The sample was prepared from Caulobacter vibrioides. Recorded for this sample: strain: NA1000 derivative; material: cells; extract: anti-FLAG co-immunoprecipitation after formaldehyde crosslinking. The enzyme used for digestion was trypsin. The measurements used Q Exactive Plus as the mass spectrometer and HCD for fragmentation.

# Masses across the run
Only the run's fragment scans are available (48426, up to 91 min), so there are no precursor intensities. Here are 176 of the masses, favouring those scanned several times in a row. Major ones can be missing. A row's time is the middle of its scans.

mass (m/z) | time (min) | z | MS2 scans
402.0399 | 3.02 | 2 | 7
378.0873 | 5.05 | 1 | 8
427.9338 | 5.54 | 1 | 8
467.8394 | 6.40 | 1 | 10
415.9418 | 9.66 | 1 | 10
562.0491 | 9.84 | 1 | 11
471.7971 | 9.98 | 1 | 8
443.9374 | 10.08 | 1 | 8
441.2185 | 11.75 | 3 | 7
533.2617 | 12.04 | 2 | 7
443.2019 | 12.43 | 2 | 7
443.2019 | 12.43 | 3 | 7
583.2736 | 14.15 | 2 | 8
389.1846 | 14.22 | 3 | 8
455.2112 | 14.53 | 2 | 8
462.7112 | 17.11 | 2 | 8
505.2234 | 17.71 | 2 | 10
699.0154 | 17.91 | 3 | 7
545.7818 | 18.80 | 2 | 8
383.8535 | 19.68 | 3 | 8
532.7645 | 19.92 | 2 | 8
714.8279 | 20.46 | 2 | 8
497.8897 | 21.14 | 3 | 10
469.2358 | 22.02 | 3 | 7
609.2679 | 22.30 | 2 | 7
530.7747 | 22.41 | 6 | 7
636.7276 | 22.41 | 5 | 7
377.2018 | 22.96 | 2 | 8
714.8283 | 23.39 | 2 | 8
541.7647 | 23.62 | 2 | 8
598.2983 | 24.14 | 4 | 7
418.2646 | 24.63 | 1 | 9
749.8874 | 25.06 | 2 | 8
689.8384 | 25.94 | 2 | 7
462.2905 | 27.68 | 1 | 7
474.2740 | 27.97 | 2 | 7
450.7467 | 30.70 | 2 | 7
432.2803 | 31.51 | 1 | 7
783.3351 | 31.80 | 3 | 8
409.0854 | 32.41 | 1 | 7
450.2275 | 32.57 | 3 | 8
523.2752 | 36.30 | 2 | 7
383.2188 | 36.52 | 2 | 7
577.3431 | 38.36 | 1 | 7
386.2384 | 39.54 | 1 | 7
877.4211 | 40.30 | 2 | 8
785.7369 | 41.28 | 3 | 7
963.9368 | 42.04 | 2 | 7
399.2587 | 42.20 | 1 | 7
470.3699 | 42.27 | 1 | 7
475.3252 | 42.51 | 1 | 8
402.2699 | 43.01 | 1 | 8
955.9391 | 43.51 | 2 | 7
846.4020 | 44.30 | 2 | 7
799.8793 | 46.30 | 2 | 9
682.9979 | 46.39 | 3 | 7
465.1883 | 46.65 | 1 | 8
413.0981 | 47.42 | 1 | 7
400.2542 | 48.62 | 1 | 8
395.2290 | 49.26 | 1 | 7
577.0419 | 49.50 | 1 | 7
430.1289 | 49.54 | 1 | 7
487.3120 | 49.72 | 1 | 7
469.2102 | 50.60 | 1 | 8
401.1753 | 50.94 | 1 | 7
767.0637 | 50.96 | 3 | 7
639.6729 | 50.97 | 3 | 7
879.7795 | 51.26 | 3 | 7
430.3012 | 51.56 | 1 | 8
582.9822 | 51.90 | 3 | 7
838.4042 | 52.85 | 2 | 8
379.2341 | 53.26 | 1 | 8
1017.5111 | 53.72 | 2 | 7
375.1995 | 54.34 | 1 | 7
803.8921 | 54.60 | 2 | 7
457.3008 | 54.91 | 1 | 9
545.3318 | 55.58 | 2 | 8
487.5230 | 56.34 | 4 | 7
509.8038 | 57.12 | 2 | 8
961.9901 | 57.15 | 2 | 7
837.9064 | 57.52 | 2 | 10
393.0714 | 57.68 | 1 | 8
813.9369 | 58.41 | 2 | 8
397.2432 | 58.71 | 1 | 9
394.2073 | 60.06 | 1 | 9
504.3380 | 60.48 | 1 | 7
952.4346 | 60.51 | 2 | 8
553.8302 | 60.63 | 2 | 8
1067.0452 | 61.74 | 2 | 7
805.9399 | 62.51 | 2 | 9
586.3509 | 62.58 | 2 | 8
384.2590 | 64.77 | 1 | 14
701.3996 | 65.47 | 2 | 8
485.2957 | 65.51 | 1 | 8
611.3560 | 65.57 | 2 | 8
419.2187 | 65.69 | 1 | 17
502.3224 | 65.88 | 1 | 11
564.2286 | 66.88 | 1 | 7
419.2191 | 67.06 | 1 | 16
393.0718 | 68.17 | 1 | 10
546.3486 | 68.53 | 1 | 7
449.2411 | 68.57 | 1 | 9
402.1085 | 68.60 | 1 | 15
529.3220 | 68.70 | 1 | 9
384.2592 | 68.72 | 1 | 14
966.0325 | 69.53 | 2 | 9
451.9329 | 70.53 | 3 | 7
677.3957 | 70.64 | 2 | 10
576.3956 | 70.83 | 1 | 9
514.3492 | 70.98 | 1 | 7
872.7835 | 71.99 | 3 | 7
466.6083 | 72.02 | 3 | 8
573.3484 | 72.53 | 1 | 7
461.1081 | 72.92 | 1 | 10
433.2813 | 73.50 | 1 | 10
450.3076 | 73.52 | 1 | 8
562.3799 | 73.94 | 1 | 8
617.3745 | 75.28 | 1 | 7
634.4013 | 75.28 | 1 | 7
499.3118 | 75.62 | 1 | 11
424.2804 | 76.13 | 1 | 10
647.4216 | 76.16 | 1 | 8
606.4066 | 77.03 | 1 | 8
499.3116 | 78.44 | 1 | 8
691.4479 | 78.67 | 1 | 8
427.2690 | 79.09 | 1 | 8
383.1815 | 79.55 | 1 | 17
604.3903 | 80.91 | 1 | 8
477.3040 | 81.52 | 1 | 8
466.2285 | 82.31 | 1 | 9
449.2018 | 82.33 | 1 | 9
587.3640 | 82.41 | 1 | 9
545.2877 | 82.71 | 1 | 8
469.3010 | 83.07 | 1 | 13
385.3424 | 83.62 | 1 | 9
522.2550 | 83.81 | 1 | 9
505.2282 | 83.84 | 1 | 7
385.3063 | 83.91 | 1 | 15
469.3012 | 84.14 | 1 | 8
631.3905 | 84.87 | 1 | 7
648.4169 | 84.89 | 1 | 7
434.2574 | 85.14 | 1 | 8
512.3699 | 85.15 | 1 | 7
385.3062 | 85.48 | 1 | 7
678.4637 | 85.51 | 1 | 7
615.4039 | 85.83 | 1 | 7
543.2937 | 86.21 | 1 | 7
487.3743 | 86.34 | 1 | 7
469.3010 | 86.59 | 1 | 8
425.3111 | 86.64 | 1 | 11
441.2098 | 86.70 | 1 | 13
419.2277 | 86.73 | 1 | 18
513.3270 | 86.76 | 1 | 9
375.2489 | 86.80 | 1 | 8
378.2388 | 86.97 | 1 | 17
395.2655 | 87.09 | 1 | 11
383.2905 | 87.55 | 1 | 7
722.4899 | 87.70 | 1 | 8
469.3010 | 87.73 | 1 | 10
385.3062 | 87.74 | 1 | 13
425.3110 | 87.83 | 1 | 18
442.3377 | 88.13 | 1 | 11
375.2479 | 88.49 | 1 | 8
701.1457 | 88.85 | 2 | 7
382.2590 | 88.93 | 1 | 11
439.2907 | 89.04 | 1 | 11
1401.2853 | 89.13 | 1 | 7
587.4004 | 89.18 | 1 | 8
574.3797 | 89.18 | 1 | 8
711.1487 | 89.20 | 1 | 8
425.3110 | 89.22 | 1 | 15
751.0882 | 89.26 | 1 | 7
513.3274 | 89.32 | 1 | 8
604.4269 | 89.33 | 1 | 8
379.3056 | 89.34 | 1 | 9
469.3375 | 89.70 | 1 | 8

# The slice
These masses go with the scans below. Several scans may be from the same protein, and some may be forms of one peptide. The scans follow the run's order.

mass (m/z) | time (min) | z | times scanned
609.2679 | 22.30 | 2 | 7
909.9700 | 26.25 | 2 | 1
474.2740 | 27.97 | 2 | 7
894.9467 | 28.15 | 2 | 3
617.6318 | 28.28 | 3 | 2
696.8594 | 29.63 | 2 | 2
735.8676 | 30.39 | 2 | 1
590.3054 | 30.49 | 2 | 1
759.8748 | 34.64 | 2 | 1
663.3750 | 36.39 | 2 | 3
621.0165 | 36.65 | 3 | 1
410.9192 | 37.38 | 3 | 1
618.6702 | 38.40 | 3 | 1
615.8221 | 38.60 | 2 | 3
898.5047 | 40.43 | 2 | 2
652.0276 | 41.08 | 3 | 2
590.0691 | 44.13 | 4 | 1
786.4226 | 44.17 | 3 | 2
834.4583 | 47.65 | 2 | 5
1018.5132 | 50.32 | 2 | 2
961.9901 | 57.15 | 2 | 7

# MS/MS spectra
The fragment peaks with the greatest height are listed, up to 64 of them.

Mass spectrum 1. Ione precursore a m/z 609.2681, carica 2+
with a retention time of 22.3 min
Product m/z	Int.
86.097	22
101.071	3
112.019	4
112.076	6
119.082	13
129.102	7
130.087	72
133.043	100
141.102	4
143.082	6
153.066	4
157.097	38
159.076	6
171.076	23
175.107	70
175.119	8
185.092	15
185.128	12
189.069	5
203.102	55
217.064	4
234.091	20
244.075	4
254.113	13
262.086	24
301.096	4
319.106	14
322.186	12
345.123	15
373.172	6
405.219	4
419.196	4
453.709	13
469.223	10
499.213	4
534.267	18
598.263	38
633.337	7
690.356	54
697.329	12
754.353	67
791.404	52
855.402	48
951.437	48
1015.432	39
Suggested sequence: TTC[Carbamidomethyl]TGVEM[Oxidation]FR (99%)
From: Elongation factor Tu (tufA, Q99QM0)
Labelled peaks:
mz,ion
133.043,C(cam) immonium
175.107,a2
175.119,y1
185.092,b2-H2O
203.102,b2
301.096,int(C[Carbamidomethyl]TG-H2O)
319.106,int(C[Carbamidomethyl]TG)
322.186,y2
345.123,b3-H2O
419.196,y7-H2O++
469.223,y3
499.213,y8-H2O++
534.267,y4-CH4SO
598.263,y4
633.337,y5-CH4SO
690.356,y6-CH4SO
697.329,y5
754.353,y6
791.404,y7-CH4SO
855.402,y7
951.437,y8-CH4SO
1015.432,y8

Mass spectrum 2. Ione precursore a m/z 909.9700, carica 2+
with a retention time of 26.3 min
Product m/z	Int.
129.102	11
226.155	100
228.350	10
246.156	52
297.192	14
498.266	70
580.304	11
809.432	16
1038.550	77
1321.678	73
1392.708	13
Suggested sequence: SNPKAPADPVEAPAIDAR (90%)
From: Biotin carboxyl carrier protein of acetyl-CoA carboxylase (CCNA_01960, A0A0H3C9I8)
Labelled peaks:
mz,ion
226.155,int(PK)
246.156,y2
297.192,int(PKA)
498.266,b5
580.304,int(PKAPAD)
809.432,y16++
1038.550,y10
1321.678,y13
1392.708,y14

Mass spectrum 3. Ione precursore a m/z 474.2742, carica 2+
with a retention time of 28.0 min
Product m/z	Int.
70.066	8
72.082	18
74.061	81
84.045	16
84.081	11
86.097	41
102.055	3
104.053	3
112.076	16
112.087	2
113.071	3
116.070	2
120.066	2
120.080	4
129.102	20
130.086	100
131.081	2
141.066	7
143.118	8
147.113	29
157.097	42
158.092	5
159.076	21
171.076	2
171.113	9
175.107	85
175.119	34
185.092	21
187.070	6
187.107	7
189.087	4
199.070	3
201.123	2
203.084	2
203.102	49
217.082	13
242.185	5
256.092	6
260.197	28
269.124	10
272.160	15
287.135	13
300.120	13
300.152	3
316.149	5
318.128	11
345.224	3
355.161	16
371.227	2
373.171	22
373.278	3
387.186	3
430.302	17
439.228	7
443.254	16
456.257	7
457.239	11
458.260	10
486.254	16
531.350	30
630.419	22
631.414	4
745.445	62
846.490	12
Suggested sequence: TTDVTGIIK (99%)
From: Elongation factor Tu (tufA, Q99QM0)
Labelled peaks:
mz,ion
72.082,V immonium
74.061,a1
84.081,K-NH3 immonium
86.097,L/I immonium
129.102,y1-H2O
130.086,y1-NH3
131.081,int(TG-CO)
141.066,int(TG-H2O)
143.118,int(GI-CO)
147.113,y1
159.076,int(TG)
171.113,int(GI)
175.107,a2
185.092,b2-H2O
189.087,int(TD-CO)
199.070,int(TD-H2O)
201.123,int(VT)
203.102,b2
217.082,int(TD)
242.185,y2-H2O
260.197,y2
272.160,int(TGI)
300.120,b3-H2O
316.149,int(TDV)
318.128,b3
371.227,int(VTGI)
373.171,int(DVTG)
373.278,y3
430.302,y4
531.350,y5
630.419,y6
745.445,y7
846.490,y8

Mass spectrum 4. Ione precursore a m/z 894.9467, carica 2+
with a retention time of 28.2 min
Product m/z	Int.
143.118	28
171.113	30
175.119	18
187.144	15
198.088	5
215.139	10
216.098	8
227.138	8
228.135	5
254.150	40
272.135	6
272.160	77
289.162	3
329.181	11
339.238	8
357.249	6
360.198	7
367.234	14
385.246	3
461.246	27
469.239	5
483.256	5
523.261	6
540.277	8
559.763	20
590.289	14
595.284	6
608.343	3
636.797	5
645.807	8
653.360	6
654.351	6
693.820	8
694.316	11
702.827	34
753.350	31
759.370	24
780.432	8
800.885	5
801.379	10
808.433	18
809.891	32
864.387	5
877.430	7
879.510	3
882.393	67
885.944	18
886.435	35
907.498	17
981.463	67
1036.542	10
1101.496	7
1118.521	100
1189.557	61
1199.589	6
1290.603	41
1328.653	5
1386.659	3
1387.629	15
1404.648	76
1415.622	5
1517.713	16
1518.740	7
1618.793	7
Suggested sequence: GITINTAHVEYETANR (99%)
From: Elongation factor Tu (tufA, Q99QM0)
Labelled peaks:
mz,ion
143.118,a2
171.113,b2
175.119,y1
187.144,int(IT-CO)
198.088,int(NT-H2O)
215.139,int(IT)
216.098,int(NT)
228.135,int(IN)
254.150,b3-H2O
272.135,y2-NH3
272.160,b3
289.162,y2
329.181,int(TIN)
357.249,a4
360.198,y3
367.234,b4-H2O
385.246,b4
461.246,y4
559.763,y9++
590.289,y5
595.284,y10++
636.797,y11-H2O++
645.807,y11++
653.360,b7-H2O
654.351,b7-NH3
693.820,y12-H2O++
694.316,y12-NH3++
702.827,y12++
753.350,y6
759.370,y13++
780.432,a8
800.885,y14-H2O++
801.379,y14-NH3++
808.433,b8
809.891,y14++
864.387,y7-H2O
882.393,y7
885.944,parent-H2O++
886.435,parent-NH3++
907.498,b9
981.463,y8
1036.542,b10
1101.496,y9-NH3
1118.521,y9
1189.557,y10
1290.603,y11
1328.653,b12
1387.629,y12-NH3
1404.648,y12
1618.793,y14

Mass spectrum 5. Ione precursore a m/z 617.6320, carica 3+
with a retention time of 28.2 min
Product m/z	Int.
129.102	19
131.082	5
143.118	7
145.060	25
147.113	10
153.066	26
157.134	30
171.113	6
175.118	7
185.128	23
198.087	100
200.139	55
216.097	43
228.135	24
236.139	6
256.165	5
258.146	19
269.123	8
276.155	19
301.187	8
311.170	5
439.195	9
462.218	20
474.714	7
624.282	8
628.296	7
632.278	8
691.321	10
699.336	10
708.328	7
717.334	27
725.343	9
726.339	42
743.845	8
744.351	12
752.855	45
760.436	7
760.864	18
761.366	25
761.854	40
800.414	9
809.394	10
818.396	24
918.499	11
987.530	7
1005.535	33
Suggested sequence: GSALAAVEGRDPQIGEEK + an aluminium ion in place of three protons (+23.958 Da) (site open) (40%)
From: Elongation factor Tu (tufA, Q99QM0), if the peptide is right
Labelled peaks:
mz,ion
129.102,y1-H2O
143.118,int(AV-CO)
145.060,b2
147.113,y1
157.134,int(AL-CO)
171.113,int(AV)
185.128,int(AL)
198.087,b3-H2O
216.097,b3
256.165,int(ALA)
258.146,y2-H2O
276.155,y2
311.170,b4-H2O
462.218,y4
632.278,y11-H2O++
717.334,y13-H2O++
726.339,y13++
752.855,y14-H2O++
761.854,y14++
800.414,y7
809.394,y15-H2O++
818.396,y15++

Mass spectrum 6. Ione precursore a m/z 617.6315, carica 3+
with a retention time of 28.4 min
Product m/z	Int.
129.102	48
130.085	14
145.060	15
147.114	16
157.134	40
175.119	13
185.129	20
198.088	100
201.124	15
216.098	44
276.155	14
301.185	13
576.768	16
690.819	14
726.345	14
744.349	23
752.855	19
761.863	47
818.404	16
Suggested sequence: GSALAAVEGRDPQIGEEK plus an aluminium ion in place of three protons (+23.958 Da), site not determined (40%)
From: Elongation factor Tu (tufA, Q99QM0), if the peptide is right
Labelled peaks:
mz,ion
129.102,y1-H2O
130.085,y1-NH3
145.060,b2
147.114,y1
157.134,int(AL-CO)
185.129,int(AL)
198.088,b3-H2O
216.098,b3
276.155,y2
576.768,y10++
690.819,y12++
726.345,y13++
752.855,y14-H2O++
761.863,y14++
818.404,y15++

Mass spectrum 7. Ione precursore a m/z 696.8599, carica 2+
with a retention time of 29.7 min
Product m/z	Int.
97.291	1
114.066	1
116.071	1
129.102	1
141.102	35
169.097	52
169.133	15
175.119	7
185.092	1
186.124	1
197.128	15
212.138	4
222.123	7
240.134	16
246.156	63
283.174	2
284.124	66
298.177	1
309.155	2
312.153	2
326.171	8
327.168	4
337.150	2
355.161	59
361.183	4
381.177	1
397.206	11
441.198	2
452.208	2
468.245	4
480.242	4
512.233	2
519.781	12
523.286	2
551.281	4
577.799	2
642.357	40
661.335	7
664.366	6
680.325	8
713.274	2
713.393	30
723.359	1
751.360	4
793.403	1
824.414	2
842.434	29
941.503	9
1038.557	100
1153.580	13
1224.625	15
Suggested sequence: APADPVEAPAIDAR (99%)
From: Biotin carboxyl carrier protein of acetyl-CoA carboxylase (CCNA_01960, A0A0H3C9I8)
Labelled peaks:
mz,ion
141.102,a2
169.097,b2
169.133,int(PV-CO)
175.119,y1
197.128,int(PV)
212.138,a3
222.123,b3-H2O
240.134,b3
246.156,y2
284.124,int(PAD)
312.153,int(DPV)
326.171,int(PVE)
327.168,a4
337.150,b4-H2O
355.161,b4
361.183,y3
381.177,int(PADP)
397.206,int(PVEA)
441.198,int(DPVE)
468.245,int(PAIDA)
480.242,int(PADPV)
519.781,y10++
523.286,a6
551.281,b6
642.357,y6
661.335,y13++
680.325,b7
713.393,y7
751.360,b8
842.434,y8
941.503,y9
1038.557,y10
1153.580,y11
1224.625,y12

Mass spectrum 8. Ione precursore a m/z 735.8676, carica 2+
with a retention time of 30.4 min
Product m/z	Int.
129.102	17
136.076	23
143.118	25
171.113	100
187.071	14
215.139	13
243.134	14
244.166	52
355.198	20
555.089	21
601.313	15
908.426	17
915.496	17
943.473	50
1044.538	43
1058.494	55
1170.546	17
Suggested sequence: VALEDGADVEVEPK (90%)
From: Bifunctional glutamine synthetase adenylyltransferase/adenylyl-removing enzyme (glnE, Q9A4S7)
Labelled peaks:
mz,ion
129.102,y1-H2O
143.118,a2
171.113,b2
187.071,int(AD)
215.139,int(LE-CO)
243.134,int(LE)
244.166,y2
355.198,y3-H2O
601.313,y5
943.473,y9
1058.494,y10

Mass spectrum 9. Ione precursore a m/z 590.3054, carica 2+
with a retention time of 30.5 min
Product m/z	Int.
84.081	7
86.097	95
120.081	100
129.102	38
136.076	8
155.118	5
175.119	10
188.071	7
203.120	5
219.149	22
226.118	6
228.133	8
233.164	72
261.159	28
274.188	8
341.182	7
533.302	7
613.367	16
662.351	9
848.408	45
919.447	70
Suggested sequence: LFAGEEALSSR (99%)
From: Bifunctional glutamine synthetase adenylyltransferase/adenylyl-removing enzyme (glnE, Q9A4S7)
Labelled peaks:
mz,ion
86.097,L/I immonium
120.081,F immonium
175.119,y1
233.164,a2
261.159,b2
533.302,y5
662.351,y6
848.408,y8
919.447,y9

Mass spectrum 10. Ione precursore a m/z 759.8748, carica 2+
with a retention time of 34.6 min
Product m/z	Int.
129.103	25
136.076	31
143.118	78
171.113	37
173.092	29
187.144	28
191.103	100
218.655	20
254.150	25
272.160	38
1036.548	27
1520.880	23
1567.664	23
Against scan 4, this peptide measures about 270.14 Da lighter. The peaks in common include that scan's b2, b3 and b10. Moved by the same mass: that scan's y4 to 191.103 (y2 here).
Suggested sequence: GITINTAHVEYETA (90%)
From: Elongation factor Tu (tufA, Q99QM0)
Labelled peaks:
mz,ion
136.076,Y immonium
143.118,a2
171.113,b2
173.092,y2-H2O
191.103,y2
254.150,b3-H2O
272.160,b3
1036.548,b10

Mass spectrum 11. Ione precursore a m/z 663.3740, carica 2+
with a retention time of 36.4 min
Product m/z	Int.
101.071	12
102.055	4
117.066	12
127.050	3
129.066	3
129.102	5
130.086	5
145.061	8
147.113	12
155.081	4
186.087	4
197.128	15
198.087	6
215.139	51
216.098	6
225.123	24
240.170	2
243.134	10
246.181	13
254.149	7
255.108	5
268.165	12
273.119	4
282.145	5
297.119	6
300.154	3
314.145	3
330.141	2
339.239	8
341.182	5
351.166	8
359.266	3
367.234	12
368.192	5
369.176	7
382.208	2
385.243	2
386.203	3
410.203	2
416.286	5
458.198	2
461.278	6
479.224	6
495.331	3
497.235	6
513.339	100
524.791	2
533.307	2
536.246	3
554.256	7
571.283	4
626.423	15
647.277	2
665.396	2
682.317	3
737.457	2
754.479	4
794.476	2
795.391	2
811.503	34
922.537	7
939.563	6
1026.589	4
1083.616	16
Suggested sequence: ELGSQGQIPGLVK (99%)
From: Small ribosomal subunit protein uS14 (rpsN, Q9A8U0)
Labelled peaks:
mz,ion
101.071,Q immonium
102.055,a1
117.066,int(GS-CO)
127.050,int(GS-H2O)
129.102,y1-H2O
130.086,y1-NH3
145.061,int(GS)
147.113,y1
155.081,int(PG)
186.087,int(QG)
198.087,int(SQ-H2O)
215.139,a2
216.098,int(SQ)
225.123,b2-H2O
243.134,b2
246.181,y2
255.108,int(GSQ-H2O)
268.165,int(IPG)
273.119,int(GSQ)
282.145,b3-H2O
300.154,b3
314.145,int(QGQ)
330.141,int(GSQG)
359.266,y3
367.234,int(PGLV)
369.176,b4-H2O
386.203,int(LGSQ)
416.286,y4
497.235,b5-H2O
513.339,y5
533.307,y11-H2O++
554.256,b6-H2O
626.423,y6
682.317,b7-H2O
737.457,y7-NH3
754.479,y7
794.476,y8-NH3
795.391,b8-H2O
811.503,y8
922.537,y9-NH3
939.563,y9
1026.589,y10
1083.616,y11

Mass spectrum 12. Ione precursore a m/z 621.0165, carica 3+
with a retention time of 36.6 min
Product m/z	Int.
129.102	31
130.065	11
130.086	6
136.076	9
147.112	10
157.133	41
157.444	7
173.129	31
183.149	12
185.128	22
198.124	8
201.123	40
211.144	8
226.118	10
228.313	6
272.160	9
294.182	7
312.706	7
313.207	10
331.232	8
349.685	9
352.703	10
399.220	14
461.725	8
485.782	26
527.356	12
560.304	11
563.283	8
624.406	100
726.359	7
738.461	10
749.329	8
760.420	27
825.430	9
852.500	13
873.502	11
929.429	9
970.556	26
Suggested sequence: LAPQKDWAVNNPPVLAK (90%)
From: Catalase-peroxidase (katG, O31066)
Labelled peaks:
mz,ion
129.102,y1-H2O
130.086,y1-NH3
147.112,y1
157.133,a2
185.128,b2
198.124,int(PQ-CO)
201.123,y2-NH3
226.118,int(PQ)
294.182,int(PPV)
312.706,y6++
331.232,y3
527.356,y5
624.406,y6
726.359,int(PQKDWA)
738.461,y7
852.500,y8

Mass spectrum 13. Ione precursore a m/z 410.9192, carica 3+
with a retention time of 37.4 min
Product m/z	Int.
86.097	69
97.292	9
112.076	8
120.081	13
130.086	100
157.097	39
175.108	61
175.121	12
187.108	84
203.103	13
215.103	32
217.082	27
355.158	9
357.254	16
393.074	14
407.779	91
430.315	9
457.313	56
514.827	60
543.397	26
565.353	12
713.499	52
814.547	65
Compared with scan 3, this peptide measures about 283.20 Da heavier. The peaks in common include scan 3's b2. Moved by the same mass: that scan's y1 to 430.315 (y3 here), y2 to 543.397 (y4 here), y4 to 713.499 (y6 here), y5 to 814.547 (y7 here).
Suggested sequence: TTDVTGIIK[Methyl]LR (85%)
From: Elongation factor Tu (tufA, Q99QM0)
Labelled peaks:
mz,ion
86.097,L/I immonium
175.108,a2
175.121,y1
187.108,int(DV-CO)
203.103,b2
215.103,int(DV)
217.082,int(TD)
357.254,y6++
407.779,y7++
430.315,y3
457.313,y8++
514.827,y9++
543.397,y4
565.353,y10++
713.499,y6
814.547,y7

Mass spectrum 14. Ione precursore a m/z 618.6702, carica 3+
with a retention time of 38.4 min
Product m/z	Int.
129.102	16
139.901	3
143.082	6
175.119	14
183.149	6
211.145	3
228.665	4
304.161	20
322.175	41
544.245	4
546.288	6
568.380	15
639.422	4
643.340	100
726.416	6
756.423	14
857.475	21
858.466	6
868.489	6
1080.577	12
Suggested sequence: AALKAIANDETLPLEER (99%)
From: Small ribosomal subunit protein uS14 (rpsN, Q9A8U0)
Labelled peaks:
mz,ion
143.082,b2
175.119,y1
183.149,int(LP-CO)
211.145,int(LP)
304.161,y2
322.175,y5++
546.288,y4
568.380,b6
639.422,b7
643.340,y5
756.423,y6
857.475,y7
868.489,b9
1080.577,b11-H2O

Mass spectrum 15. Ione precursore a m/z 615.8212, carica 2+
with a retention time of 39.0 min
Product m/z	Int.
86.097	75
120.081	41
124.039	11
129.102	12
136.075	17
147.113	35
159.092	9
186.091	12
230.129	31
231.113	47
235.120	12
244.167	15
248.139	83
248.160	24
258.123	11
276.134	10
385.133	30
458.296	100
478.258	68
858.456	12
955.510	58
Suggested sequence: QFPGDDIPITK (99%)
From: Elongation factor Tu (tufA, Q99QM0)
Labelled peaks:
mz,ion
86.097,L/I immonium
120.081,F immonium
129.102,y1-H2O
147.113,y1
248.139,a2
248.160,y2
258.123,b2-H2O
276.134,b2
385.133,int(PGDD)
458.296,y4
478.258,y9++
858.456,y8
955.510,y9

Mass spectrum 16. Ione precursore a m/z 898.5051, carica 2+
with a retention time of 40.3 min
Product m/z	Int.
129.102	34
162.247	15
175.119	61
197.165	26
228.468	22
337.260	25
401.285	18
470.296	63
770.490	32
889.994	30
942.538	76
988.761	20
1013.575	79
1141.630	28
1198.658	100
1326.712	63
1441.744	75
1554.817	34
Suggested sequence: KLLDQGQAGDNVGVLLR (99%)
From: Elongation factor Tu (tufA, Q99QM0)
Labelled peaks:
mz,ion
175.119,y1
337.260,b3-H2O
401.285,y3
470.296,b4
770.490,y7
889.994,parent-NH3++
942.538,y9
1013.575,y10
1141.630,y11
1198.658,y12
1326.712,y13
1441.744,y14
1554.817,y15

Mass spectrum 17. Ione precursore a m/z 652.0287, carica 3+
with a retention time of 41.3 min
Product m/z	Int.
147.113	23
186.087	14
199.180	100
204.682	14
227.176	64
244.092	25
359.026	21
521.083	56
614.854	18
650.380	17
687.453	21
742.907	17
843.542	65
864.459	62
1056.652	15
Suggested sequence: LLDQGQAGDNVGVLLRGTK (90%)
From: Elongation factor Tu (tufA, Q99QM0)
Labelled peaks:
mz,ion
147.113,y1
186.087,int(QG)
199.180,a2
227.176,b2
244.092,int(DQ)
614.854,y12++
650.380,y13++
687.453,y6
742.907,y15++
843.542,y8
864.459,y17++
1056.652,y10

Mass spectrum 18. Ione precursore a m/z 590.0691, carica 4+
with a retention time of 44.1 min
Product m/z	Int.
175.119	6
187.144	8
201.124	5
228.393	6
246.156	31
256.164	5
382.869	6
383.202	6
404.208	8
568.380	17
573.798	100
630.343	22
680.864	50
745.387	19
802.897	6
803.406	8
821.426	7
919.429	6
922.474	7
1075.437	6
Compared with scan 14, the neutral mass is about 503.26 Da heavier. Shared peaks include that scan's b6 and y1. Shifted by that mass, divided by the ion's charge: scan 14's y5++ to 573.798 (y9++ here).
Suggested sequence: AALKAIANDETLPLEERFEAR (99%)
From: Small ribosomal subunit protein uS14 (rpsN, Q9A8U0)
Labelled peaks:
mz,ion
175.119,y1
246.156,y2
256.164,b3
382.869,y9+++
383.202,y9+++ 13C
404.208,y6++
568.380,b6
573.798,y9++
630.343,y10++
680.864,y11++
745.387,y12++
802.897,y13++
803.406,y13++ 13C
919.429,y7-NH3

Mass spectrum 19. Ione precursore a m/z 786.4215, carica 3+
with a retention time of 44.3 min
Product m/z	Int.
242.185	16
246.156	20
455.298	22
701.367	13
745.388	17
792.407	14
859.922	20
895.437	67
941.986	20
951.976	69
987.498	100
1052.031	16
Suggested sequence: AALKAIANDETLPLEERFEAR (90%)
From: Small ribosomal subunit protein uS14 (rpsN, Q9A8U0)
Labelled peaks:
mz,ion
242.185,int(LK)
246.156,y2
455.298,b5
701.367,y18+++
745.388,y12++
859.922,y14++
895.437,y15++
951.976,y16++
987.498,y17++

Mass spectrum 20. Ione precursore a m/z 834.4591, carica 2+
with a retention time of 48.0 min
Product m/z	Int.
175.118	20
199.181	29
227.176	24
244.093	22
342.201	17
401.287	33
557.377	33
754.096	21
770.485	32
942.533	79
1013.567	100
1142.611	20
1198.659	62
Compared with scan 16, the neutral mass is about 128.09 Da lighter. The peaks in common include that scan's y1, y3, y7, y9, y10 and y12. Moved by the same mass: scan 16's b4 to 342.201 (b3 here).
Suggested sequence: LLDQGQAGDNVGVLLR (99%)
From: Elongation factor Tu (tufA, Q99QM0)
Labelled peaks:
mz,ion
175.118,y1
199.181,a2
227.176,b2
244.093,int(DQ)
342.201,b3
401.287,y3
557.377,y5
770.485,y7
942.533,y9
1013.567,y10
1198.659,y12

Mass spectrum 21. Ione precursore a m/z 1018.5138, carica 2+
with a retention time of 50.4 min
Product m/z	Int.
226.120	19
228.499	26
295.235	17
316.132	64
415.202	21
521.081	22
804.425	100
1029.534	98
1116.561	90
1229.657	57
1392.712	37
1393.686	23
Suggested sequence: SPMVGTAYLSPQPGADAFVK (90%)
From: Biotin carboxyl carrier protein of acetyl-CoA carboxylase (CCNA_01960, A0A0H3C9I8)
Labelled peaks:
mz,ion
226.120,int(PQ)
316.132,b3
415.202,b4
804.425,y8
1029.534,y10
1116.561,y11
1229.657,y12
1392.712,y13

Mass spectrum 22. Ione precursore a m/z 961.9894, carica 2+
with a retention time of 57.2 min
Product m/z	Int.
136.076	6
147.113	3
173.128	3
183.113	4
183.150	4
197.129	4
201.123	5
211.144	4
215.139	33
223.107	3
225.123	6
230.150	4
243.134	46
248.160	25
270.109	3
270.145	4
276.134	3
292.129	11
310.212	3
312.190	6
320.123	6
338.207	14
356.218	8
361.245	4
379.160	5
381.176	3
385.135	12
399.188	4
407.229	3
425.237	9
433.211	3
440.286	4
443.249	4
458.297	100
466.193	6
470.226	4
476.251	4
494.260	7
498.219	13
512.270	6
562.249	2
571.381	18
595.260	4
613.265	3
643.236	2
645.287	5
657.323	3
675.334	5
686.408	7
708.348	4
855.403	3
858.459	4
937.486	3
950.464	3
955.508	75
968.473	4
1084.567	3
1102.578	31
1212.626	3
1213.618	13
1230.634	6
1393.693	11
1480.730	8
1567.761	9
Compared with scan 15, this peptide measures about 692.34 Da heavier. The peaks in common include scan 15's y1, y2, y4, y8 and y9. Shifted by that mass: scan 15's b2 to 968.473 (b8 here).
Suggested sequence: ELLSSYQFPGDDIPITK (99%)
From: Elongation factor Tu (tufA, Q99QM0)
Labelled peaks:
mz,ion
136.076,Y immonium
147.113,y1
173.128,int(LS-CO)
183.113,int(LS-H2O)
183.150,int(IP-CO)
201.123,int(LS)
211.144,int(IP)
215.139,a2
225.123,b2-H2O
230.150,y2-H2O
243.134,b2
248.160,y2
270.109,int(PGD)
276.134,int(QF)
292.129,int(YQ)
312.190,int(PIT)
338.207,b3-H2O
356.218,b3
361.245,y3
379.160,int(SYQ)
385.135,int(PGDD)
425.237,b4-H2O
440.286,y4-H2O
443.249,b4
458.297,y4
466.193,int(SSYQ)
498.219,int(PGDDI)
512.270,b5-H2O
571.381,y5
675.334,b6-H2O
686.408,y6
858.459,y8
950.464,b8-H2O
955.508,y9
968.473,b8
1084.567,y10-H2O
1102.578,y10
1212.626,y11-H2O
1213.618,y11-NH3
1230.634,y11
1393.693,y12
1480.730,y13
1567.761,y14

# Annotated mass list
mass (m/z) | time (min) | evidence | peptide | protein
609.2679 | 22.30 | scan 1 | TTC[Carbamidomethyl]TGVEM[Oxidation]FR | tufA
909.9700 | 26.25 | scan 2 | SNPKAPADPVEAPAIDAR | Biotin carboxyl carrier protein of acetyl-CoA carboxylase (A0A0H3C9I8)
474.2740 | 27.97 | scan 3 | TTDVTGIIK | tufA
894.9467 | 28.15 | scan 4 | GITINTAHVEYETANR | tufA
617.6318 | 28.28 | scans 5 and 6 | GSALAAVEGRDPQIGEEK + an aluminium ion in place of three protons (+23.958 Da) (site open) (only a guess) | tufA, if the peptide is right
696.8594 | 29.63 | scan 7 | APADPVEAPAIDAR | Biotin carboxyl carrier protein of acetyl-CoA carboxylase (A0A0H3C9I8)
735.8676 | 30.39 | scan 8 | VALEDGADVEVEPK | glnE
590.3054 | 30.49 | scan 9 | LFAGEEALSSR | glnE
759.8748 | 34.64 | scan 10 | GITINTAHVEYETA | tufA
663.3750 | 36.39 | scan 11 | ELGSQGQIPGLVK | rpsN
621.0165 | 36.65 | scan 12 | LAPQKDWAVNNPPVLAK | katG
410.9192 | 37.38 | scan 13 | TTDVTGIIK[Methyl]LR | tufA
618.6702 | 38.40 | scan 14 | AALKAIANDETLPLEER | rpsN
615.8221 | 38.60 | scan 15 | QFPGDDIPITK | tufA
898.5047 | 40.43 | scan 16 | KLLDQGQAGDNVGVLLR | tufA
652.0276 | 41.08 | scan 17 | LLDQGQAGDNVGVLLRGTK | tufA
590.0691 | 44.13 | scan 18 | AALKAIANDETLPLEERFEAR | rpsN
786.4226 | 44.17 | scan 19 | AALKAIANDETLPLEERFEAR | rpsN
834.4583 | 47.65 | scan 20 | LLDQGQAGDNVGVLLR | tufA
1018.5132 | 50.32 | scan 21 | SPMVGTAYLSPQPGADAFVK | Biotin carboxyl carrier protein of acetyl-CoA carboxylase (A0A0H3C9I8)
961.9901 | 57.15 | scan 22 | ELLSSYQFPGDDIPITK | tufA

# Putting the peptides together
- Scans 1, 3, 4, 10, 13, 15, 16, 17, 20 and 22: 10 peptides of Elongation factor Tu (tufA, Q99QM0). These scans cover residues 60-75, 156-172, 256-285 and 337-347 of its 396 residues. Scans 5 and 6 may belong here too.
- Scans 2, 7 and 21: 3 peptides of Biotin carboxyl carrier protein of acetyl-CoA carboxylase (CCNA_01960, A0A0H3C9I8). These scans cover residues 2-19 and 99-118 of its 170 residues.
- Scans 8 and 9: 2 peptides of Bifunctional glutamine synthetase adenylyltransferase/adenylyl-removing enzyme (glnE, Q9A4S7). These scans cover residues 477-487 and 934-947 of its 986 residues.
- Scans 11, 14, 18 and 19: 3 peptides of Small ribosomal subunit protein uS14 (rpsN, Q9A8U0). These scans cover residues 25-45 and 86-98 of its 101 residues.